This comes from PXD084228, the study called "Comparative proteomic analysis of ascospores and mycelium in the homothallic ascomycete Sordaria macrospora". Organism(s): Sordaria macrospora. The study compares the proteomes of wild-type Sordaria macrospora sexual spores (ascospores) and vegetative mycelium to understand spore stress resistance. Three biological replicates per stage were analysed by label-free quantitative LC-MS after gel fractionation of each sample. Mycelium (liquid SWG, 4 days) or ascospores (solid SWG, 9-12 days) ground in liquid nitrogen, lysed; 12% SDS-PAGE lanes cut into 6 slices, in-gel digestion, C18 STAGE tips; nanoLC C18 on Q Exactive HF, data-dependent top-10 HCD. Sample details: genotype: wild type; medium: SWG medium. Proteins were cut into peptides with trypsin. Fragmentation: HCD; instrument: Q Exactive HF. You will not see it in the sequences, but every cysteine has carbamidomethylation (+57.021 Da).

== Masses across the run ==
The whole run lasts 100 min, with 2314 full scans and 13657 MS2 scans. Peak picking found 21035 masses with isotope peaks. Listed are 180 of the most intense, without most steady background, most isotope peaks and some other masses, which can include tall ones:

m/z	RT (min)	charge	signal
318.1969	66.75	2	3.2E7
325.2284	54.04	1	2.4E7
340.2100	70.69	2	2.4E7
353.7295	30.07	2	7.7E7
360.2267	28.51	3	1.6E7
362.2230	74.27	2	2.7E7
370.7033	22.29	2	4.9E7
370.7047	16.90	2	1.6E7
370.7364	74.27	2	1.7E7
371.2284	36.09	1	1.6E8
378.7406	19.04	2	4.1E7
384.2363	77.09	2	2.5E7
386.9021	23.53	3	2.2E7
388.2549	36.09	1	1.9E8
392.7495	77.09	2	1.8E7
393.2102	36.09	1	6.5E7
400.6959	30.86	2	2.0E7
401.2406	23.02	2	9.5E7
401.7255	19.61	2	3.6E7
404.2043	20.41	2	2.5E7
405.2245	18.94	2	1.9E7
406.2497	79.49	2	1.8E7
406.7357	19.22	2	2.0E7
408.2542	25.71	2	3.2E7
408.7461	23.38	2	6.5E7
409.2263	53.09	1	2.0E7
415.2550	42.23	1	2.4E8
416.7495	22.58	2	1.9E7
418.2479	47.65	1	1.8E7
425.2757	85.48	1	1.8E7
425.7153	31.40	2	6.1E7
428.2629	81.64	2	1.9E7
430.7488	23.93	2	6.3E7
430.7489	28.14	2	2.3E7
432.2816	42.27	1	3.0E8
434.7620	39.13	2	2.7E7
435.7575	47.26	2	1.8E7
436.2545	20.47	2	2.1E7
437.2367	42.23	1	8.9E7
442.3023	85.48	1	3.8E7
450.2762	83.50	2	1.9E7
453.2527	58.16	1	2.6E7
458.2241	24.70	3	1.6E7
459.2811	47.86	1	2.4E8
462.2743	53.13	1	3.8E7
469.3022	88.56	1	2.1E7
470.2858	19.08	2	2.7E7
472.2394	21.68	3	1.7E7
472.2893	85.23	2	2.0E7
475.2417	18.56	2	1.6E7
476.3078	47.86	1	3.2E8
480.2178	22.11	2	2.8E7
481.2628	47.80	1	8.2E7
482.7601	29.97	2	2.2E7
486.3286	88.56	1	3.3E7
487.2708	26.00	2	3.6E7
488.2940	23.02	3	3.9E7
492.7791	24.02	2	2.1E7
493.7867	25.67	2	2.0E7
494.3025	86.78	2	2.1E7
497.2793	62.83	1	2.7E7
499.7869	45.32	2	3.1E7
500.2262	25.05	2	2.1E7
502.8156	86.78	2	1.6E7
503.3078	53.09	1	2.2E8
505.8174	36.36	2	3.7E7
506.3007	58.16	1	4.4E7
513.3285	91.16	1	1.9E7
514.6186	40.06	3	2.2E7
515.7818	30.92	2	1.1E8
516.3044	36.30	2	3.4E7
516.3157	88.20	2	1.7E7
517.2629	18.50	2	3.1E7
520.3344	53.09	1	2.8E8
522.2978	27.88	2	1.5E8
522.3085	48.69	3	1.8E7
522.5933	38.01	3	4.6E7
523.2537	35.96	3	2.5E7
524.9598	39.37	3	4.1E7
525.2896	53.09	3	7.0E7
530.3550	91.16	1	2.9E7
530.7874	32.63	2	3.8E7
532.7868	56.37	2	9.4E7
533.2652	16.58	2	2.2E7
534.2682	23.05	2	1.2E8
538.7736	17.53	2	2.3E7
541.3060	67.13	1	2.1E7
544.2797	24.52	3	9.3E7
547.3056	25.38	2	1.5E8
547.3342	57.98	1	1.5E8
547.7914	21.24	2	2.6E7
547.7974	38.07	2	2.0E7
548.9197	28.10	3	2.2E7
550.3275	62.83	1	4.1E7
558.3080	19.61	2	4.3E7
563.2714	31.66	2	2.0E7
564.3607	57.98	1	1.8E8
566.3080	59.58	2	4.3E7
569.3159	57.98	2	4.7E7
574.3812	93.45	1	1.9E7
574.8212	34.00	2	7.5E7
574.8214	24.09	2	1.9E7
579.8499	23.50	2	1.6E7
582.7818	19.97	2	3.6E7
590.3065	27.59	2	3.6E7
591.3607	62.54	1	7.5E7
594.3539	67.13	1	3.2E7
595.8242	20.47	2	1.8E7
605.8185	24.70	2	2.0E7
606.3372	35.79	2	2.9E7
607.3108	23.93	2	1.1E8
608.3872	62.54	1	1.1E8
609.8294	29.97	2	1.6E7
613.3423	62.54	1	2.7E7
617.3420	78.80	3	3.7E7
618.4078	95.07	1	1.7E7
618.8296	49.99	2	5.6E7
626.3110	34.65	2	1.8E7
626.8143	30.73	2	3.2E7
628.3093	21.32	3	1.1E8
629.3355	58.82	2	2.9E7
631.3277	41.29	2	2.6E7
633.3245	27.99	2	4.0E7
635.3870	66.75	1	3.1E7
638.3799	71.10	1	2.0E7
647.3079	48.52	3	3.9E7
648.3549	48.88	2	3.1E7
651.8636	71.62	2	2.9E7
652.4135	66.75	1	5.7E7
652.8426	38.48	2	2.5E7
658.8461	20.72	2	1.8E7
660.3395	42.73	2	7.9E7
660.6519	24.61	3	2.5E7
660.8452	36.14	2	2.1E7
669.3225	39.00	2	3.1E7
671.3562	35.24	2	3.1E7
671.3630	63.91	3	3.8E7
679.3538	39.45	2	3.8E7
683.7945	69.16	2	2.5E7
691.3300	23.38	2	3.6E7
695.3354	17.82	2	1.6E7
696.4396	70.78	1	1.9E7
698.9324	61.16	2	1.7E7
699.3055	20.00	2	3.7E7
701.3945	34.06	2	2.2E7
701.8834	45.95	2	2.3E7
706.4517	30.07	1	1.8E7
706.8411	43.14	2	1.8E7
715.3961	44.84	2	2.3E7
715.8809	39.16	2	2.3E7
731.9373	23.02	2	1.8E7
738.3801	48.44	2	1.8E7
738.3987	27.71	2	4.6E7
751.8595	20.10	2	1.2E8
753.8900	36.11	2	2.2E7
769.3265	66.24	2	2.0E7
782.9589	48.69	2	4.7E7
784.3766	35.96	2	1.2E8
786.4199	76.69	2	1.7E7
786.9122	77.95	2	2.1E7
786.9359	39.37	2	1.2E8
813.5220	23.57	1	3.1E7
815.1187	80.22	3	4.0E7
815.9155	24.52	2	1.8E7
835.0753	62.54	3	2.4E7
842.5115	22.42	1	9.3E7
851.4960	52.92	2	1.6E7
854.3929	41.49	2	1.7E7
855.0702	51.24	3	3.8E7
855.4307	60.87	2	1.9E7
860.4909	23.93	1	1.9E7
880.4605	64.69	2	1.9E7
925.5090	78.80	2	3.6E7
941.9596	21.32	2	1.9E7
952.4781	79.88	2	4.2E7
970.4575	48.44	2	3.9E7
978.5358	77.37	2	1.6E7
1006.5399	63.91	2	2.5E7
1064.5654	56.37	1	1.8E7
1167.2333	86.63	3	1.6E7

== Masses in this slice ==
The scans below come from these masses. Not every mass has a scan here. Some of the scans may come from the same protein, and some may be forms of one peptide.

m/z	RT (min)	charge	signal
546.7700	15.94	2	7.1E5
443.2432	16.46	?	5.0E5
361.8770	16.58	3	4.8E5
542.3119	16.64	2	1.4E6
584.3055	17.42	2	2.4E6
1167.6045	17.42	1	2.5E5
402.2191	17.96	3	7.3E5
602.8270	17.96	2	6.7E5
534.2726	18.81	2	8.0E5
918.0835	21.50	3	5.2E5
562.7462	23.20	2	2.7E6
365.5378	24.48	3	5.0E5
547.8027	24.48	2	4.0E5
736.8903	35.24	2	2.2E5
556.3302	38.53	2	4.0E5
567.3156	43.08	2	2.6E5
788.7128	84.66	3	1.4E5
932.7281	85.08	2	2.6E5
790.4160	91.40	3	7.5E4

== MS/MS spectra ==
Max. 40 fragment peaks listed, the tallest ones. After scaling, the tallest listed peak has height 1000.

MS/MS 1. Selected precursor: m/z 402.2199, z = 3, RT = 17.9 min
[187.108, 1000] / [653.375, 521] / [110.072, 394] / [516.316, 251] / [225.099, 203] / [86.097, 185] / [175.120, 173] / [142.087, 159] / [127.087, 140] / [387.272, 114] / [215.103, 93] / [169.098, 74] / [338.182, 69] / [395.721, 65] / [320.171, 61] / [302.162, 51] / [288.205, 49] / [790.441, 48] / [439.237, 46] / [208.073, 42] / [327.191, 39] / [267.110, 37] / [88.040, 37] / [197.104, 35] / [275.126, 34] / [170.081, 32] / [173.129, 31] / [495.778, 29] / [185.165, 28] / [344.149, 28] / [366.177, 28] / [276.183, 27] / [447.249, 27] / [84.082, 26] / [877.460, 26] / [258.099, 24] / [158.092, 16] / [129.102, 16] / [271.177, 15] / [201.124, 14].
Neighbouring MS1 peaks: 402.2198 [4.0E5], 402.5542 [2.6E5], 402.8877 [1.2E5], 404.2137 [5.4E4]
Peptide call: DVLSHHEVLR
Certainty: near certain
Annotation: y1 = 175.120, y2 = 288.205, y3 = 387.272, y4 = 516.316, y5 = 653.375, y5^2+ = 327.191, y6 = 790.441, y6^2+ = 395.721, y7 = 877.460, y7^2+ = 439.237, y8^2+ = 495.778, b2 = 215.103, y1-NH3 = 158.092, y2-NH3 = 271.177, a1 = 88.040, a2 = 187.108, internal LS-CO = 173.129, internal SH-CO = 197.104, internal LS = 201.124, internal SH = 225.099, internal HE = 267.110, internal HH = 275.126, internal LSH-H2O = 320.171, internal LSH = 338.182, internal HEV = 366.177, imm(L/I) = 86.097, imm(H) = 110.072

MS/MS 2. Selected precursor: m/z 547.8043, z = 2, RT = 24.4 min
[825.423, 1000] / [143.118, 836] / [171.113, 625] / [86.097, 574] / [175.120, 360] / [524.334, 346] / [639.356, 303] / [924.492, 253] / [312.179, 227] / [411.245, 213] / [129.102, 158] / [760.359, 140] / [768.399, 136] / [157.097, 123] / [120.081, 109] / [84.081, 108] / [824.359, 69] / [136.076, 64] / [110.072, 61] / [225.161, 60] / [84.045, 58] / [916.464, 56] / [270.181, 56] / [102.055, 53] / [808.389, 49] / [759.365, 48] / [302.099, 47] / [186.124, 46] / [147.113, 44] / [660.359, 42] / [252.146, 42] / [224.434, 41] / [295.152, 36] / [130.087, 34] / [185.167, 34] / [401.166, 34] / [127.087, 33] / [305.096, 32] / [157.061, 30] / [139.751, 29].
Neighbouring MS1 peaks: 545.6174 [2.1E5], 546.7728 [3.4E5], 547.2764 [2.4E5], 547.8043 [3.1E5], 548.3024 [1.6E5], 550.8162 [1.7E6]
Peptide call: GLVGEDLVHR
Certainty: near certain
Annotation: y1 = 175.120, y2 = 312.179, y3 = 411.245, y4 = 524.334, y5 = 639.356, y6 = 768.399, y7 = 825.423, y8 = 924.492, b2 = 171.113, b3 = 270.181, y2-NH3 = 295.152, y7-NH3 = 808.389, a2 = 143.118, internal VG-CO = 129.102, internal VG = 157.097, internal GED = 302.099, internal VGED = 401.166, imm(E-H2O) = 84.045, imm(L/I) = 86.097, imm(E) = 102.055, imm(H) = 110.072

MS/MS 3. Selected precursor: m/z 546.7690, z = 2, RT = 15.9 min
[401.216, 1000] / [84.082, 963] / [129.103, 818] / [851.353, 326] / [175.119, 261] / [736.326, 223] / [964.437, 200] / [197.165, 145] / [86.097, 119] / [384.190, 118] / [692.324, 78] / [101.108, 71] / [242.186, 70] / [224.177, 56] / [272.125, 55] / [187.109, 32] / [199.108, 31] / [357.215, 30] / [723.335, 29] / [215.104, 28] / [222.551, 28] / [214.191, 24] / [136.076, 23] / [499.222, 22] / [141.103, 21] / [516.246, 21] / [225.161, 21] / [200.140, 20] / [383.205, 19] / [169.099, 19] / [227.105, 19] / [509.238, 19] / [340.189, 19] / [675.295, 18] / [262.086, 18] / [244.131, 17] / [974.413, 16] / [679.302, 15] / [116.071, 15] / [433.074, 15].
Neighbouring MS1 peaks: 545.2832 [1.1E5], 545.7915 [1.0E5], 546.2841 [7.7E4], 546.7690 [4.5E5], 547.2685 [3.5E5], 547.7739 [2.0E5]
Peptide call: KLDGYDPER
Certainty: near certain
Annotation: y1 = 175.119, y3 = 401.216, y4 = 516.246, y5 = 679.302, y6 = 736.326, y7 = 851.353, y8 = 964.437, b2 = 242.186, b3 = 357.215, b6 = 692.324, y3-H2O = 383.205, y3-NH3 = 384.190, b2-H2O = 224.177, b2-NH3 = 225.161, b3-NH3 = 340.189, b4-NH3^2+ = 199.108, b6-NH3 = 675.295, a1 = 101.108, a2 = 214.191, imm(K-NH3) = 84.082, imm(L/I) = 86.097, imm(Y) = 136.076

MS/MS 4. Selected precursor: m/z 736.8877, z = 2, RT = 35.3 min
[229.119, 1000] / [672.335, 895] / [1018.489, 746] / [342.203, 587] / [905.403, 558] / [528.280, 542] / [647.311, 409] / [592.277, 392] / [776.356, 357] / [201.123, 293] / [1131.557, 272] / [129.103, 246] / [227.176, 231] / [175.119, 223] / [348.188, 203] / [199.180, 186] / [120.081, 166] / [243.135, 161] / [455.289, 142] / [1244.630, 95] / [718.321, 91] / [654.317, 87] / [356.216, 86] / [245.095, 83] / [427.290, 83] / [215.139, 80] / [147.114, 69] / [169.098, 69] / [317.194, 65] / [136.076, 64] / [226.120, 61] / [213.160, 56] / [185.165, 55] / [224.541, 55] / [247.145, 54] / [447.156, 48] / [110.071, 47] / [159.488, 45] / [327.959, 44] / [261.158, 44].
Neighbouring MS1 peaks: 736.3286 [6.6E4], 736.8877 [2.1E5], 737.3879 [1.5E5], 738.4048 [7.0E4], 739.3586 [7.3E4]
Peptide call: VEIILEEGGSEAAR
Certainty: near certain
Annotation: y1 = 175.119, y3 = 317.194, y7 = 647.311, y8 = 776.356, y9 = 905.403, y10 = 1018.489, y11 = 1131.557, b2 = 229.119, b3 = 342.203, b4 = 455.289, a2 = 201.123, a4 = 427.290, internal II-CO = 199.180, internal EI-CO = 215.139, internal II = 227.176, internal EI = 243.135, internal EII = 356.216

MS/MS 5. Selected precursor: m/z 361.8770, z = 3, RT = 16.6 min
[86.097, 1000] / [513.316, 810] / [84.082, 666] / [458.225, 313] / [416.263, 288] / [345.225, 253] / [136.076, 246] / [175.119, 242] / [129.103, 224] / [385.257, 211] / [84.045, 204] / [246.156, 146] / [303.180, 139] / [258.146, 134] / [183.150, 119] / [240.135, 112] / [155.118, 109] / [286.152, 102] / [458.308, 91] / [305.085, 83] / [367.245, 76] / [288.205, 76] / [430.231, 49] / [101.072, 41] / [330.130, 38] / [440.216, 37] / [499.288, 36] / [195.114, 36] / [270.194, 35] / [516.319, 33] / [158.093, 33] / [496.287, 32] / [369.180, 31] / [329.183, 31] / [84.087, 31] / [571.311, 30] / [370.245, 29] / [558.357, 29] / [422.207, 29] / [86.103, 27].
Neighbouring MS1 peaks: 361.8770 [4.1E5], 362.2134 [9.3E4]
Peptide call: KEEALPIRQ
Certainty: near certain
Annotation: y2 = 303.180, y3 = 416.263, y4 = 513.316, b2 = 258.146, b4 = 458.225, b5 = 571.311, y2-NH3 = 286.152, y4-NH3 = 496.287, b2-H2O = 240.135, b3-H2O = 369.180, b4-H2O = 440.216, a4 = 430.231, internal IR = 270.194, internal EEA = 330.130, internal PIR = 367.245, imm(E-H2O) = 84.045, imm(K-NH3) = 84.082, imm(L/I) = 86.097, imm(Q) = 101.072

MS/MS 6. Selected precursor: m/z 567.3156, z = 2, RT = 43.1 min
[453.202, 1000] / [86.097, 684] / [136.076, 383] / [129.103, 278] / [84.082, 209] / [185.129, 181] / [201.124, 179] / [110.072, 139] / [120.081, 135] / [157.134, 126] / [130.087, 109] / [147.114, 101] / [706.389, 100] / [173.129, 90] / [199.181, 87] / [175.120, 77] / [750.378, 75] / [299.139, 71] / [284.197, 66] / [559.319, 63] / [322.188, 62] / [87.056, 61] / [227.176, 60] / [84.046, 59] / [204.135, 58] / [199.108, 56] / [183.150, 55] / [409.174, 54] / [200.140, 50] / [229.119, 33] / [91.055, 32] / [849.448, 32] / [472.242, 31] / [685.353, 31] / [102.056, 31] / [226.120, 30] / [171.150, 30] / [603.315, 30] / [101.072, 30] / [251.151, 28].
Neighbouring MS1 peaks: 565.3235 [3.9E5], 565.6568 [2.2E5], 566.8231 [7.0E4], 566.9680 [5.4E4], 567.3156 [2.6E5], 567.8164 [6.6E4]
Peptide call: unidentified

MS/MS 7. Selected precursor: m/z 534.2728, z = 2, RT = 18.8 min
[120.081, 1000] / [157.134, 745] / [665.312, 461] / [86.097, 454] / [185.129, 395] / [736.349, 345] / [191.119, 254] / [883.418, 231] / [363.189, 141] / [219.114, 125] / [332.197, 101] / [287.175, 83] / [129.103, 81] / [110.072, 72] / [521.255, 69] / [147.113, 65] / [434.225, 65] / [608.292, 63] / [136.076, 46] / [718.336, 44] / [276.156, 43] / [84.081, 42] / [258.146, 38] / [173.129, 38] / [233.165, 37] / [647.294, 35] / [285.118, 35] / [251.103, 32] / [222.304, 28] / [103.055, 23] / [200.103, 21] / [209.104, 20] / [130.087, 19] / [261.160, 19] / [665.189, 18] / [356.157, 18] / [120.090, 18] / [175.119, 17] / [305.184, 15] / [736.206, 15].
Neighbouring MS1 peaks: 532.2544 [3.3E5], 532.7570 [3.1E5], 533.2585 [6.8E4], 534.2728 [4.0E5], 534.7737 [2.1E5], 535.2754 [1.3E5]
Peptide call: ALFAGSSASEK
Certainty: near certain
Annotation: y1 = 147.113, y2 = 276.156, y3 = 363.189, y4 = 434.225, y5 = 521.255, y6 = 608.292, y7 = 665.312, y8 = 736.349, y9 = 883.418, b2 = 185.129, b3 = 332.197, y1-H2O = 129.103, y1-NH3 = 130.087, y2-H2O = 258.146, y8-H2O = 718.336, a2 = 157.134, internal FA-CO = 191.119, internal FA = 219.114, internal LF-CO = 233.165, internal LF = 261.160, imm(K-NH3) = 84.081, imm(L/I) = 86.097, imm(F) = 120.081

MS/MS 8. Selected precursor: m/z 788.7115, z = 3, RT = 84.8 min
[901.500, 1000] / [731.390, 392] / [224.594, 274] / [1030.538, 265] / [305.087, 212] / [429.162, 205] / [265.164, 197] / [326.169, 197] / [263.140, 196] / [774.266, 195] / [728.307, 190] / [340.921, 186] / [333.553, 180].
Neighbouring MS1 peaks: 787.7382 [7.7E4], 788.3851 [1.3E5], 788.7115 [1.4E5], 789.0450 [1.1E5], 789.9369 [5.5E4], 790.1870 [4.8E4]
Peptide call: TDPTDDELGELFEGIGDDIAIK at M+1
Certainty: toss-up
Annotation: y7 = 731.390, y9 = 901.500, y10 = 1030.538, b7 = 774.266, internal DPTD = 429.162

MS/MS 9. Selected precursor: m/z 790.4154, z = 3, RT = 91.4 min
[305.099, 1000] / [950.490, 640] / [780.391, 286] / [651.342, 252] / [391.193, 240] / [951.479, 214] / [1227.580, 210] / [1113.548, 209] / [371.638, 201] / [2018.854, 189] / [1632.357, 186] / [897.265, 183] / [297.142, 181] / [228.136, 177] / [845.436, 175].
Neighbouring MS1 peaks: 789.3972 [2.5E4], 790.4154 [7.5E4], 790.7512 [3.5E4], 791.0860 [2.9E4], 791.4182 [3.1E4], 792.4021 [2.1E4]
Peptide call: WGVFLNQAIINYGLEFLSER
Certainty: very likely
Annotation: y3 = 391.193, y5 = 651.342, y6 = 780.391, y8 = 950.490, y9 = 1113.548, y10 = 1227.580, b7 = 845.436

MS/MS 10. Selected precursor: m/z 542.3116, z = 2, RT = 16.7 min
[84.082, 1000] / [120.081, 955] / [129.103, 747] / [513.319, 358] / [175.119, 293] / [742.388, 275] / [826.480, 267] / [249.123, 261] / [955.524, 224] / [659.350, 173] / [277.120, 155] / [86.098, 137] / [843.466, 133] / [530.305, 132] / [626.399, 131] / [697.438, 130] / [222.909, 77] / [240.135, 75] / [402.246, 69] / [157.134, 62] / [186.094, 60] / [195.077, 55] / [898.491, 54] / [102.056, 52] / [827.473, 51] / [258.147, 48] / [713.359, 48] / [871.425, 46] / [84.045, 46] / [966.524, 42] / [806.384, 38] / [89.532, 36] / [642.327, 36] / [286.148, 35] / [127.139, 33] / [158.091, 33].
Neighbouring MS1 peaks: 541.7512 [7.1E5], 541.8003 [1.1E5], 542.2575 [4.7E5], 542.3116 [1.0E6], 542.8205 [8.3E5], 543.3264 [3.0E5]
Peptide call: KEEALPIRQ
Certainty: near certain
Annotation: y4 = 513.319, y5 = 626.399, y6 = 697.438, y7 = 826.480, y8 = 955.524, b2 = 258.147, b2-H2O = 240.135, imm(E-H2O) = 84.045, imm(K-NH3) = 84.082, imm(L/I) = 86.098, imm(E) = 102.056
Likely also present: FEM[Oxidation]EQNLR, charge 2, m/z 541.75; its peaks: y1 = 175.119, b2 = 277.120, y3 = 402.246, y4 = 530.305, y5 = 659.350, y6 = 806.384

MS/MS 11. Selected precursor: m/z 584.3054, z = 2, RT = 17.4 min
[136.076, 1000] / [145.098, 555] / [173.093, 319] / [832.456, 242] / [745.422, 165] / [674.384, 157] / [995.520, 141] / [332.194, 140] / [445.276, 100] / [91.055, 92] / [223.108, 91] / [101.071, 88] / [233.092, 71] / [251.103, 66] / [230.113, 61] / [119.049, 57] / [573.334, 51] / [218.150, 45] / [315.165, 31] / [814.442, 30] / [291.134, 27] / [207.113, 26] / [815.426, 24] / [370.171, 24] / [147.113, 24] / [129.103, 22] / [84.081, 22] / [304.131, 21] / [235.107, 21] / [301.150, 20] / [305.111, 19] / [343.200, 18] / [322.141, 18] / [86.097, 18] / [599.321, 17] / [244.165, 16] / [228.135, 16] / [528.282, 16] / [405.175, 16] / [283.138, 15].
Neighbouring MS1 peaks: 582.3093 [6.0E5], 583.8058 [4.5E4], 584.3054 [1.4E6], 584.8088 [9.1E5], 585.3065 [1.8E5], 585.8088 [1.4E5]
Peptide call: TAYSATQLNAK
Certainty: near certain
Annotation: y1 = 147.113, y2 = 218.150, y3 = 332.194, y4 = 445.276, y5 = 573.334, y6 = 674.384, y7 = 745.422, y8 = 832.456, y9 = 995.520, b2 = 173.093, y1-H2O = 129.103, y3-NH3 = 315.165, y8-H2O = 814.442, y8-NH3 = 815.426, b4-H2O = 405.175, a2 = 145.098, internal AY-CO = 207.113, internal YS-CO = 223.108, internal LN = 228.135, internal TQ = 230.113, internal YS-H2O = 233.092, internal AY = 235.107, internal YS = 251.103, internal ATQ-H2O = 283.138, internal ATQ = 301.150, internal AYS-H2O = 304.131, internal AYS = 322.141, internal TQL = 343.200, imm(K-NH3) = 84.081, imm(L/I) = 86.097, imm(Q) = 101.071, imm(Y) = 136.076

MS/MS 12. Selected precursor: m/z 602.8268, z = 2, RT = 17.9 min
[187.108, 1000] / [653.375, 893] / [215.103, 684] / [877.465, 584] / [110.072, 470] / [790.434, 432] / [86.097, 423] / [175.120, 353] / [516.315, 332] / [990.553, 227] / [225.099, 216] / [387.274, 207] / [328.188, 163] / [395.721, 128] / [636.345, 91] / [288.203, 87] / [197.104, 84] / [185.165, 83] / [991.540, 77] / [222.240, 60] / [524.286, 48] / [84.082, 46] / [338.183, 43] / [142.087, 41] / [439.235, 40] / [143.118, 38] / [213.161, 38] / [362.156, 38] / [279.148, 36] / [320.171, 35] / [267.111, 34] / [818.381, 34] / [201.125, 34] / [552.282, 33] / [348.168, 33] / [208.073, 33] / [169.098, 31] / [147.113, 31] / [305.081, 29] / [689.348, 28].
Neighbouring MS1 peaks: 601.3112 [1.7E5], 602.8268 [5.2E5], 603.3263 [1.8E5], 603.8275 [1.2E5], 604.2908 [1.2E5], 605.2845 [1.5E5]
Same neutral mass as scan 1, at another charge and at about the same time. Recurring here: scan 1's y2, y3, y4, y5, y6, y6^2+, y7 and y7^2+.
Peptide call: DVLSHHEVLR
Certainty: near certain
Annotation: y1 = 175.120, y2 = 288.203, y3 = 387.274, y4 = 516.315, y5 = 653.375, y6 = 790.434, y6^2+ = 395.721, y7 = 877.465, y7^2+ = 439.235, y8 = 990.553, b2 = 215.103, b3 = 328.188, b5 = 552.282, b7 = 818.381, y5-NH3 = 636.345, a2 = 187.108, a5 = 524.286, internal VL-CO = 185.165, internal SH-CO = 197.104, internal LS = 201.125, internal VL = 213.161, internal SH = 225.099, internal HE = 267.111, internal LSH-H2O = 320.171, internal LSH = 338.183, internal SHH = 362.156, imm(L/I) = 86.097, imm(H) = 110.072

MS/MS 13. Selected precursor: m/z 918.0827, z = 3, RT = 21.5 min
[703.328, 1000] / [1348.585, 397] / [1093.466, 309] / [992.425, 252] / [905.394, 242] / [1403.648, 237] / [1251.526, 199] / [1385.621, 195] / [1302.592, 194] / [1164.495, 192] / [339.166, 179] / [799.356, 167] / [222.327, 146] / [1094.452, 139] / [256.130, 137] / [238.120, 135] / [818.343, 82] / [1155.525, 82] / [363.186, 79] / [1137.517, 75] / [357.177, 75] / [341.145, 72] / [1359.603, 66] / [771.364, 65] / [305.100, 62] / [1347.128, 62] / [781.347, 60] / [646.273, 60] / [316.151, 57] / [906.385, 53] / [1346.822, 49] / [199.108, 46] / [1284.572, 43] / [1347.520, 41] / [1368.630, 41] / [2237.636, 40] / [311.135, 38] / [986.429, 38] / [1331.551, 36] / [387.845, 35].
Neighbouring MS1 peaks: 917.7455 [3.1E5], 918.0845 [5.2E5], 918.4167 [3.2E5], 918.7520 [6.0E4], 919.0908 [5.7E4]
Peptide call: SVESTASHPTGTFTPSATSSDPNESEK at M+1
Certainty: near certain
Annotation: y3 = 363.186, y6 = 703.328, y7 = 818.343, y8 = 905.394, y9 = 992.425, y10 = 1093.466, y11 = 1164.495, y12 = 1251.526, y13 = 1348.585, b3 = 316.151, b8 = 799.356, b12 = 1155.525, b13 = 1302.592, b14 = 1403.648, y13-NH3 = 1331.551, b8-H2O = 781.347, b12-H2O = 1137.517, b13-H2O = 1284.572, b14-H2O = 1385.621, a8 = 771.364, internal PT = 199.108, internal PTG-H2O = 238.120, internal PTG = 256.130, internal PNE = 341.145, internal PTGT = 357.177

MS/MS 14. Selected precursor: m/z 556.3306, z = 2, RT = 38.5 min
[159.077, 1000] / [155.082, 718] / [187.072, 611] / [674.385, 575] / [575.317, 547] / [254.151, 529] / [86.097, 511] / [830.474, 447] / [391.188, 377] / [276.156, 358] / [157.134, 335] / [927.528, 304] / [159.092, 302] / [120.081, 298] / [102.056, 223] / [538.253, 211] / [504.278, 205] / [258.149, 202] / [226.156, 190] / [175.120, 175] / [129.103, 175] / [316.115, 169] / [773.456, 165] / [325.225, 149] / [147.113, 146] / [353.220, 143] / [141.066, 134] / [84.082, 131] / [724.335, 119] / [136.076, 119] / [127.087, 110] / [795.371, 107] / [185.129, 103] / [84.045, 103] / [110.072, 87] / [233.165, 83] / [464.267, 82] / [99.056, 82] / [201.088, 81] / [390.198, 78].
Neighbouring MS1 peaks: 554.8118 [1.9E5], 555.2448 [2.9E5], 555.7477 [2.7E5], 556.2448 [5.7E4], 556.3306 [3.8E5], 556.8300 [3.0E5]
Peptide call: ALPGVVALSER
Certainty: near certain
Annotation: y1 = 175.120, y4 = 504.278, y5 = 575.317, y6 = 674.385, y7 = 773.456, y8 = 830.474, y9 = 927.528, y9^2+ = 464.267, b2 = 185.129, a2 = 157.134, internal PGV = 254.151, internal PGVV = 353.220, imm(E-H2O) = 84.045, imm(L/I) = 86.097, imm(E) = 102.056

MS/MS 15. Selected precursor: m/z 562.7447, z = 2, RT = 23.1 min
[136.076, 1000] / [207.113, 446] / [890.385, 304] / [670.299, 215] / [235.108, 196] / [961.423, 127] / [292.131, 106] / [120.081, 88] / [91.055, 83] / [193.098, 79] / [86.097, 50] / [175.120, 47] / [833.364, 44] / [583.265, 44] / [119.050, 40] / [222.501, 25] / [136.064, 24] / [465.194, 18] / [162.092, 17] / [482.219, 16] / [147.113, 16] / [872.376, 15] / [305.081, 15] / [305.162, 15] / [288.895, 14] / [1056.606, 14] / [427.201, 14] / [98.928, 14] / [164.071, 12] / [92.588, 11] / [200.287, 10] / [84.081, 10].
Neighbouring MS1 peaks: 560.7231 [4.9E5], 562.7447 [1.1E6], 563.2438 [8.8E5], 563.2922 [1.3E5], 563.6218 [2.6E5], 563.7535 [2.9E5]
Peptide call: YAGYSTCFR
Certainty: near certain
Annotation: y1 = 175.120, y3 = 482.219, y4 = 583.265, y5 = 670.299, y6 = 833.364, y7 = 890.385, y8 = 961.423, b2 = 235.108, b3 = 292.131, y2-NH3 = 305.162, y3-NH3 = 465.194, y7-H2O = 872.376, a2 = 207.113, imm(F) = 120.081, imm(Y) = 136.076

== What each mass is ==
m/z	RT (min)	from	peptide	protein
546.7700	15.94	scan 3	KLDGYDPER	serine--tRNA ligase (A0A8S8ZA81)
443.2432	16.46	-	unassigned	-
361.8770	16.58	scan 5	KEEALPIRQ	serine--tRNA ligase (A0A8S8ZA81)
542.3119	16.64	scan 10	KEEALPIRQ	serine--tRNA ligase (A0A8S8ZA81)
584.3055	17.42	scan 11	TAYSATQLNAK	serine--tRNA ligase (A0A8S8ZA81)
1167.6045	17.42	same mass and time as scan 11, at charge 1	TAYSATQLNAK	serine--tRNA ligase (A0A8S8ZA81)
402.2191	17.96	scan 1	DVLSHHEVLR	serine--tRNA ligase (A0A8S8ZA81)
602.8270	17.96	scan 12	DVLSHHEVLR	serine--tRNA ligase (A0A8S8ZA81)
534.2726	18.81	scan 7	ALFAGSSASEK	Maintenance of telomere capping protein 1 (A0A8S9A306)
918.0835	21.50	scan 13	SVESTASHPTGTFTPSATSSDPNESEK at M+1	Maintenance of telomere capping protein 1 (A0A8S9A306)
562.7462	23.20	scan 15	YAGYSTCFR	serine--tRNA ligase (A0A8S8ZA81)
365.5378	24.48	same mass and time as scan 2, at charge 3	GLVGEDLVHR	Maintenance of telomere capping protein 1 (A0A8S9A306)
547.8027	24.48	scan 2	GLVGEDLVHR	Maintenance of telomere capping protein 1 (A0A8S9A306)
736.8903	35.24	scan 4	VEIILEEGGSEAAR	Maintenance of telomere capping protein 1 (A0A8S9A306)
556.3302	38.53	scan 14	ALPGVVALSER	Phosphoglycerate kinase (A0A8S8ZW14)
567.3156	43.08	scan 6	unassigned	-
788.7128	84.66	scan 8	TDPTDDELGELFEGIGDDIAIK at M+1 (uncertain)	Maintenance of telomere capping protein 1 (A0A8S9A306), if the peptide is right
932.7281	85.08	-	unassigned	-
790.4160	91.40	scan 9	WGVFLNQAIINYGLEFLSER	serine--tRNA ligase (A0A8S8ZA81)

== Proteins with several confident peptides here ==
- Scans 1, 3, 5, 9, 10, 11, 12 and 15: 6 peptides of serine--tRNA ligase (SMACR_07013, A0A8S8ZA81). These scans cover residues 70-80, 154-172, 187-206, 273-281 and 469-477 of its 477 residues.
- Scans 2, 4, 7 and 13: 4 peptides of Maintenance of telomere capping protein 1 (SMACR_00555, A0A8S9A306). These scans cover residues 167-193, 257-266, 433-443 and 570-583 of its 587 residues. Scan 8 may belong here too.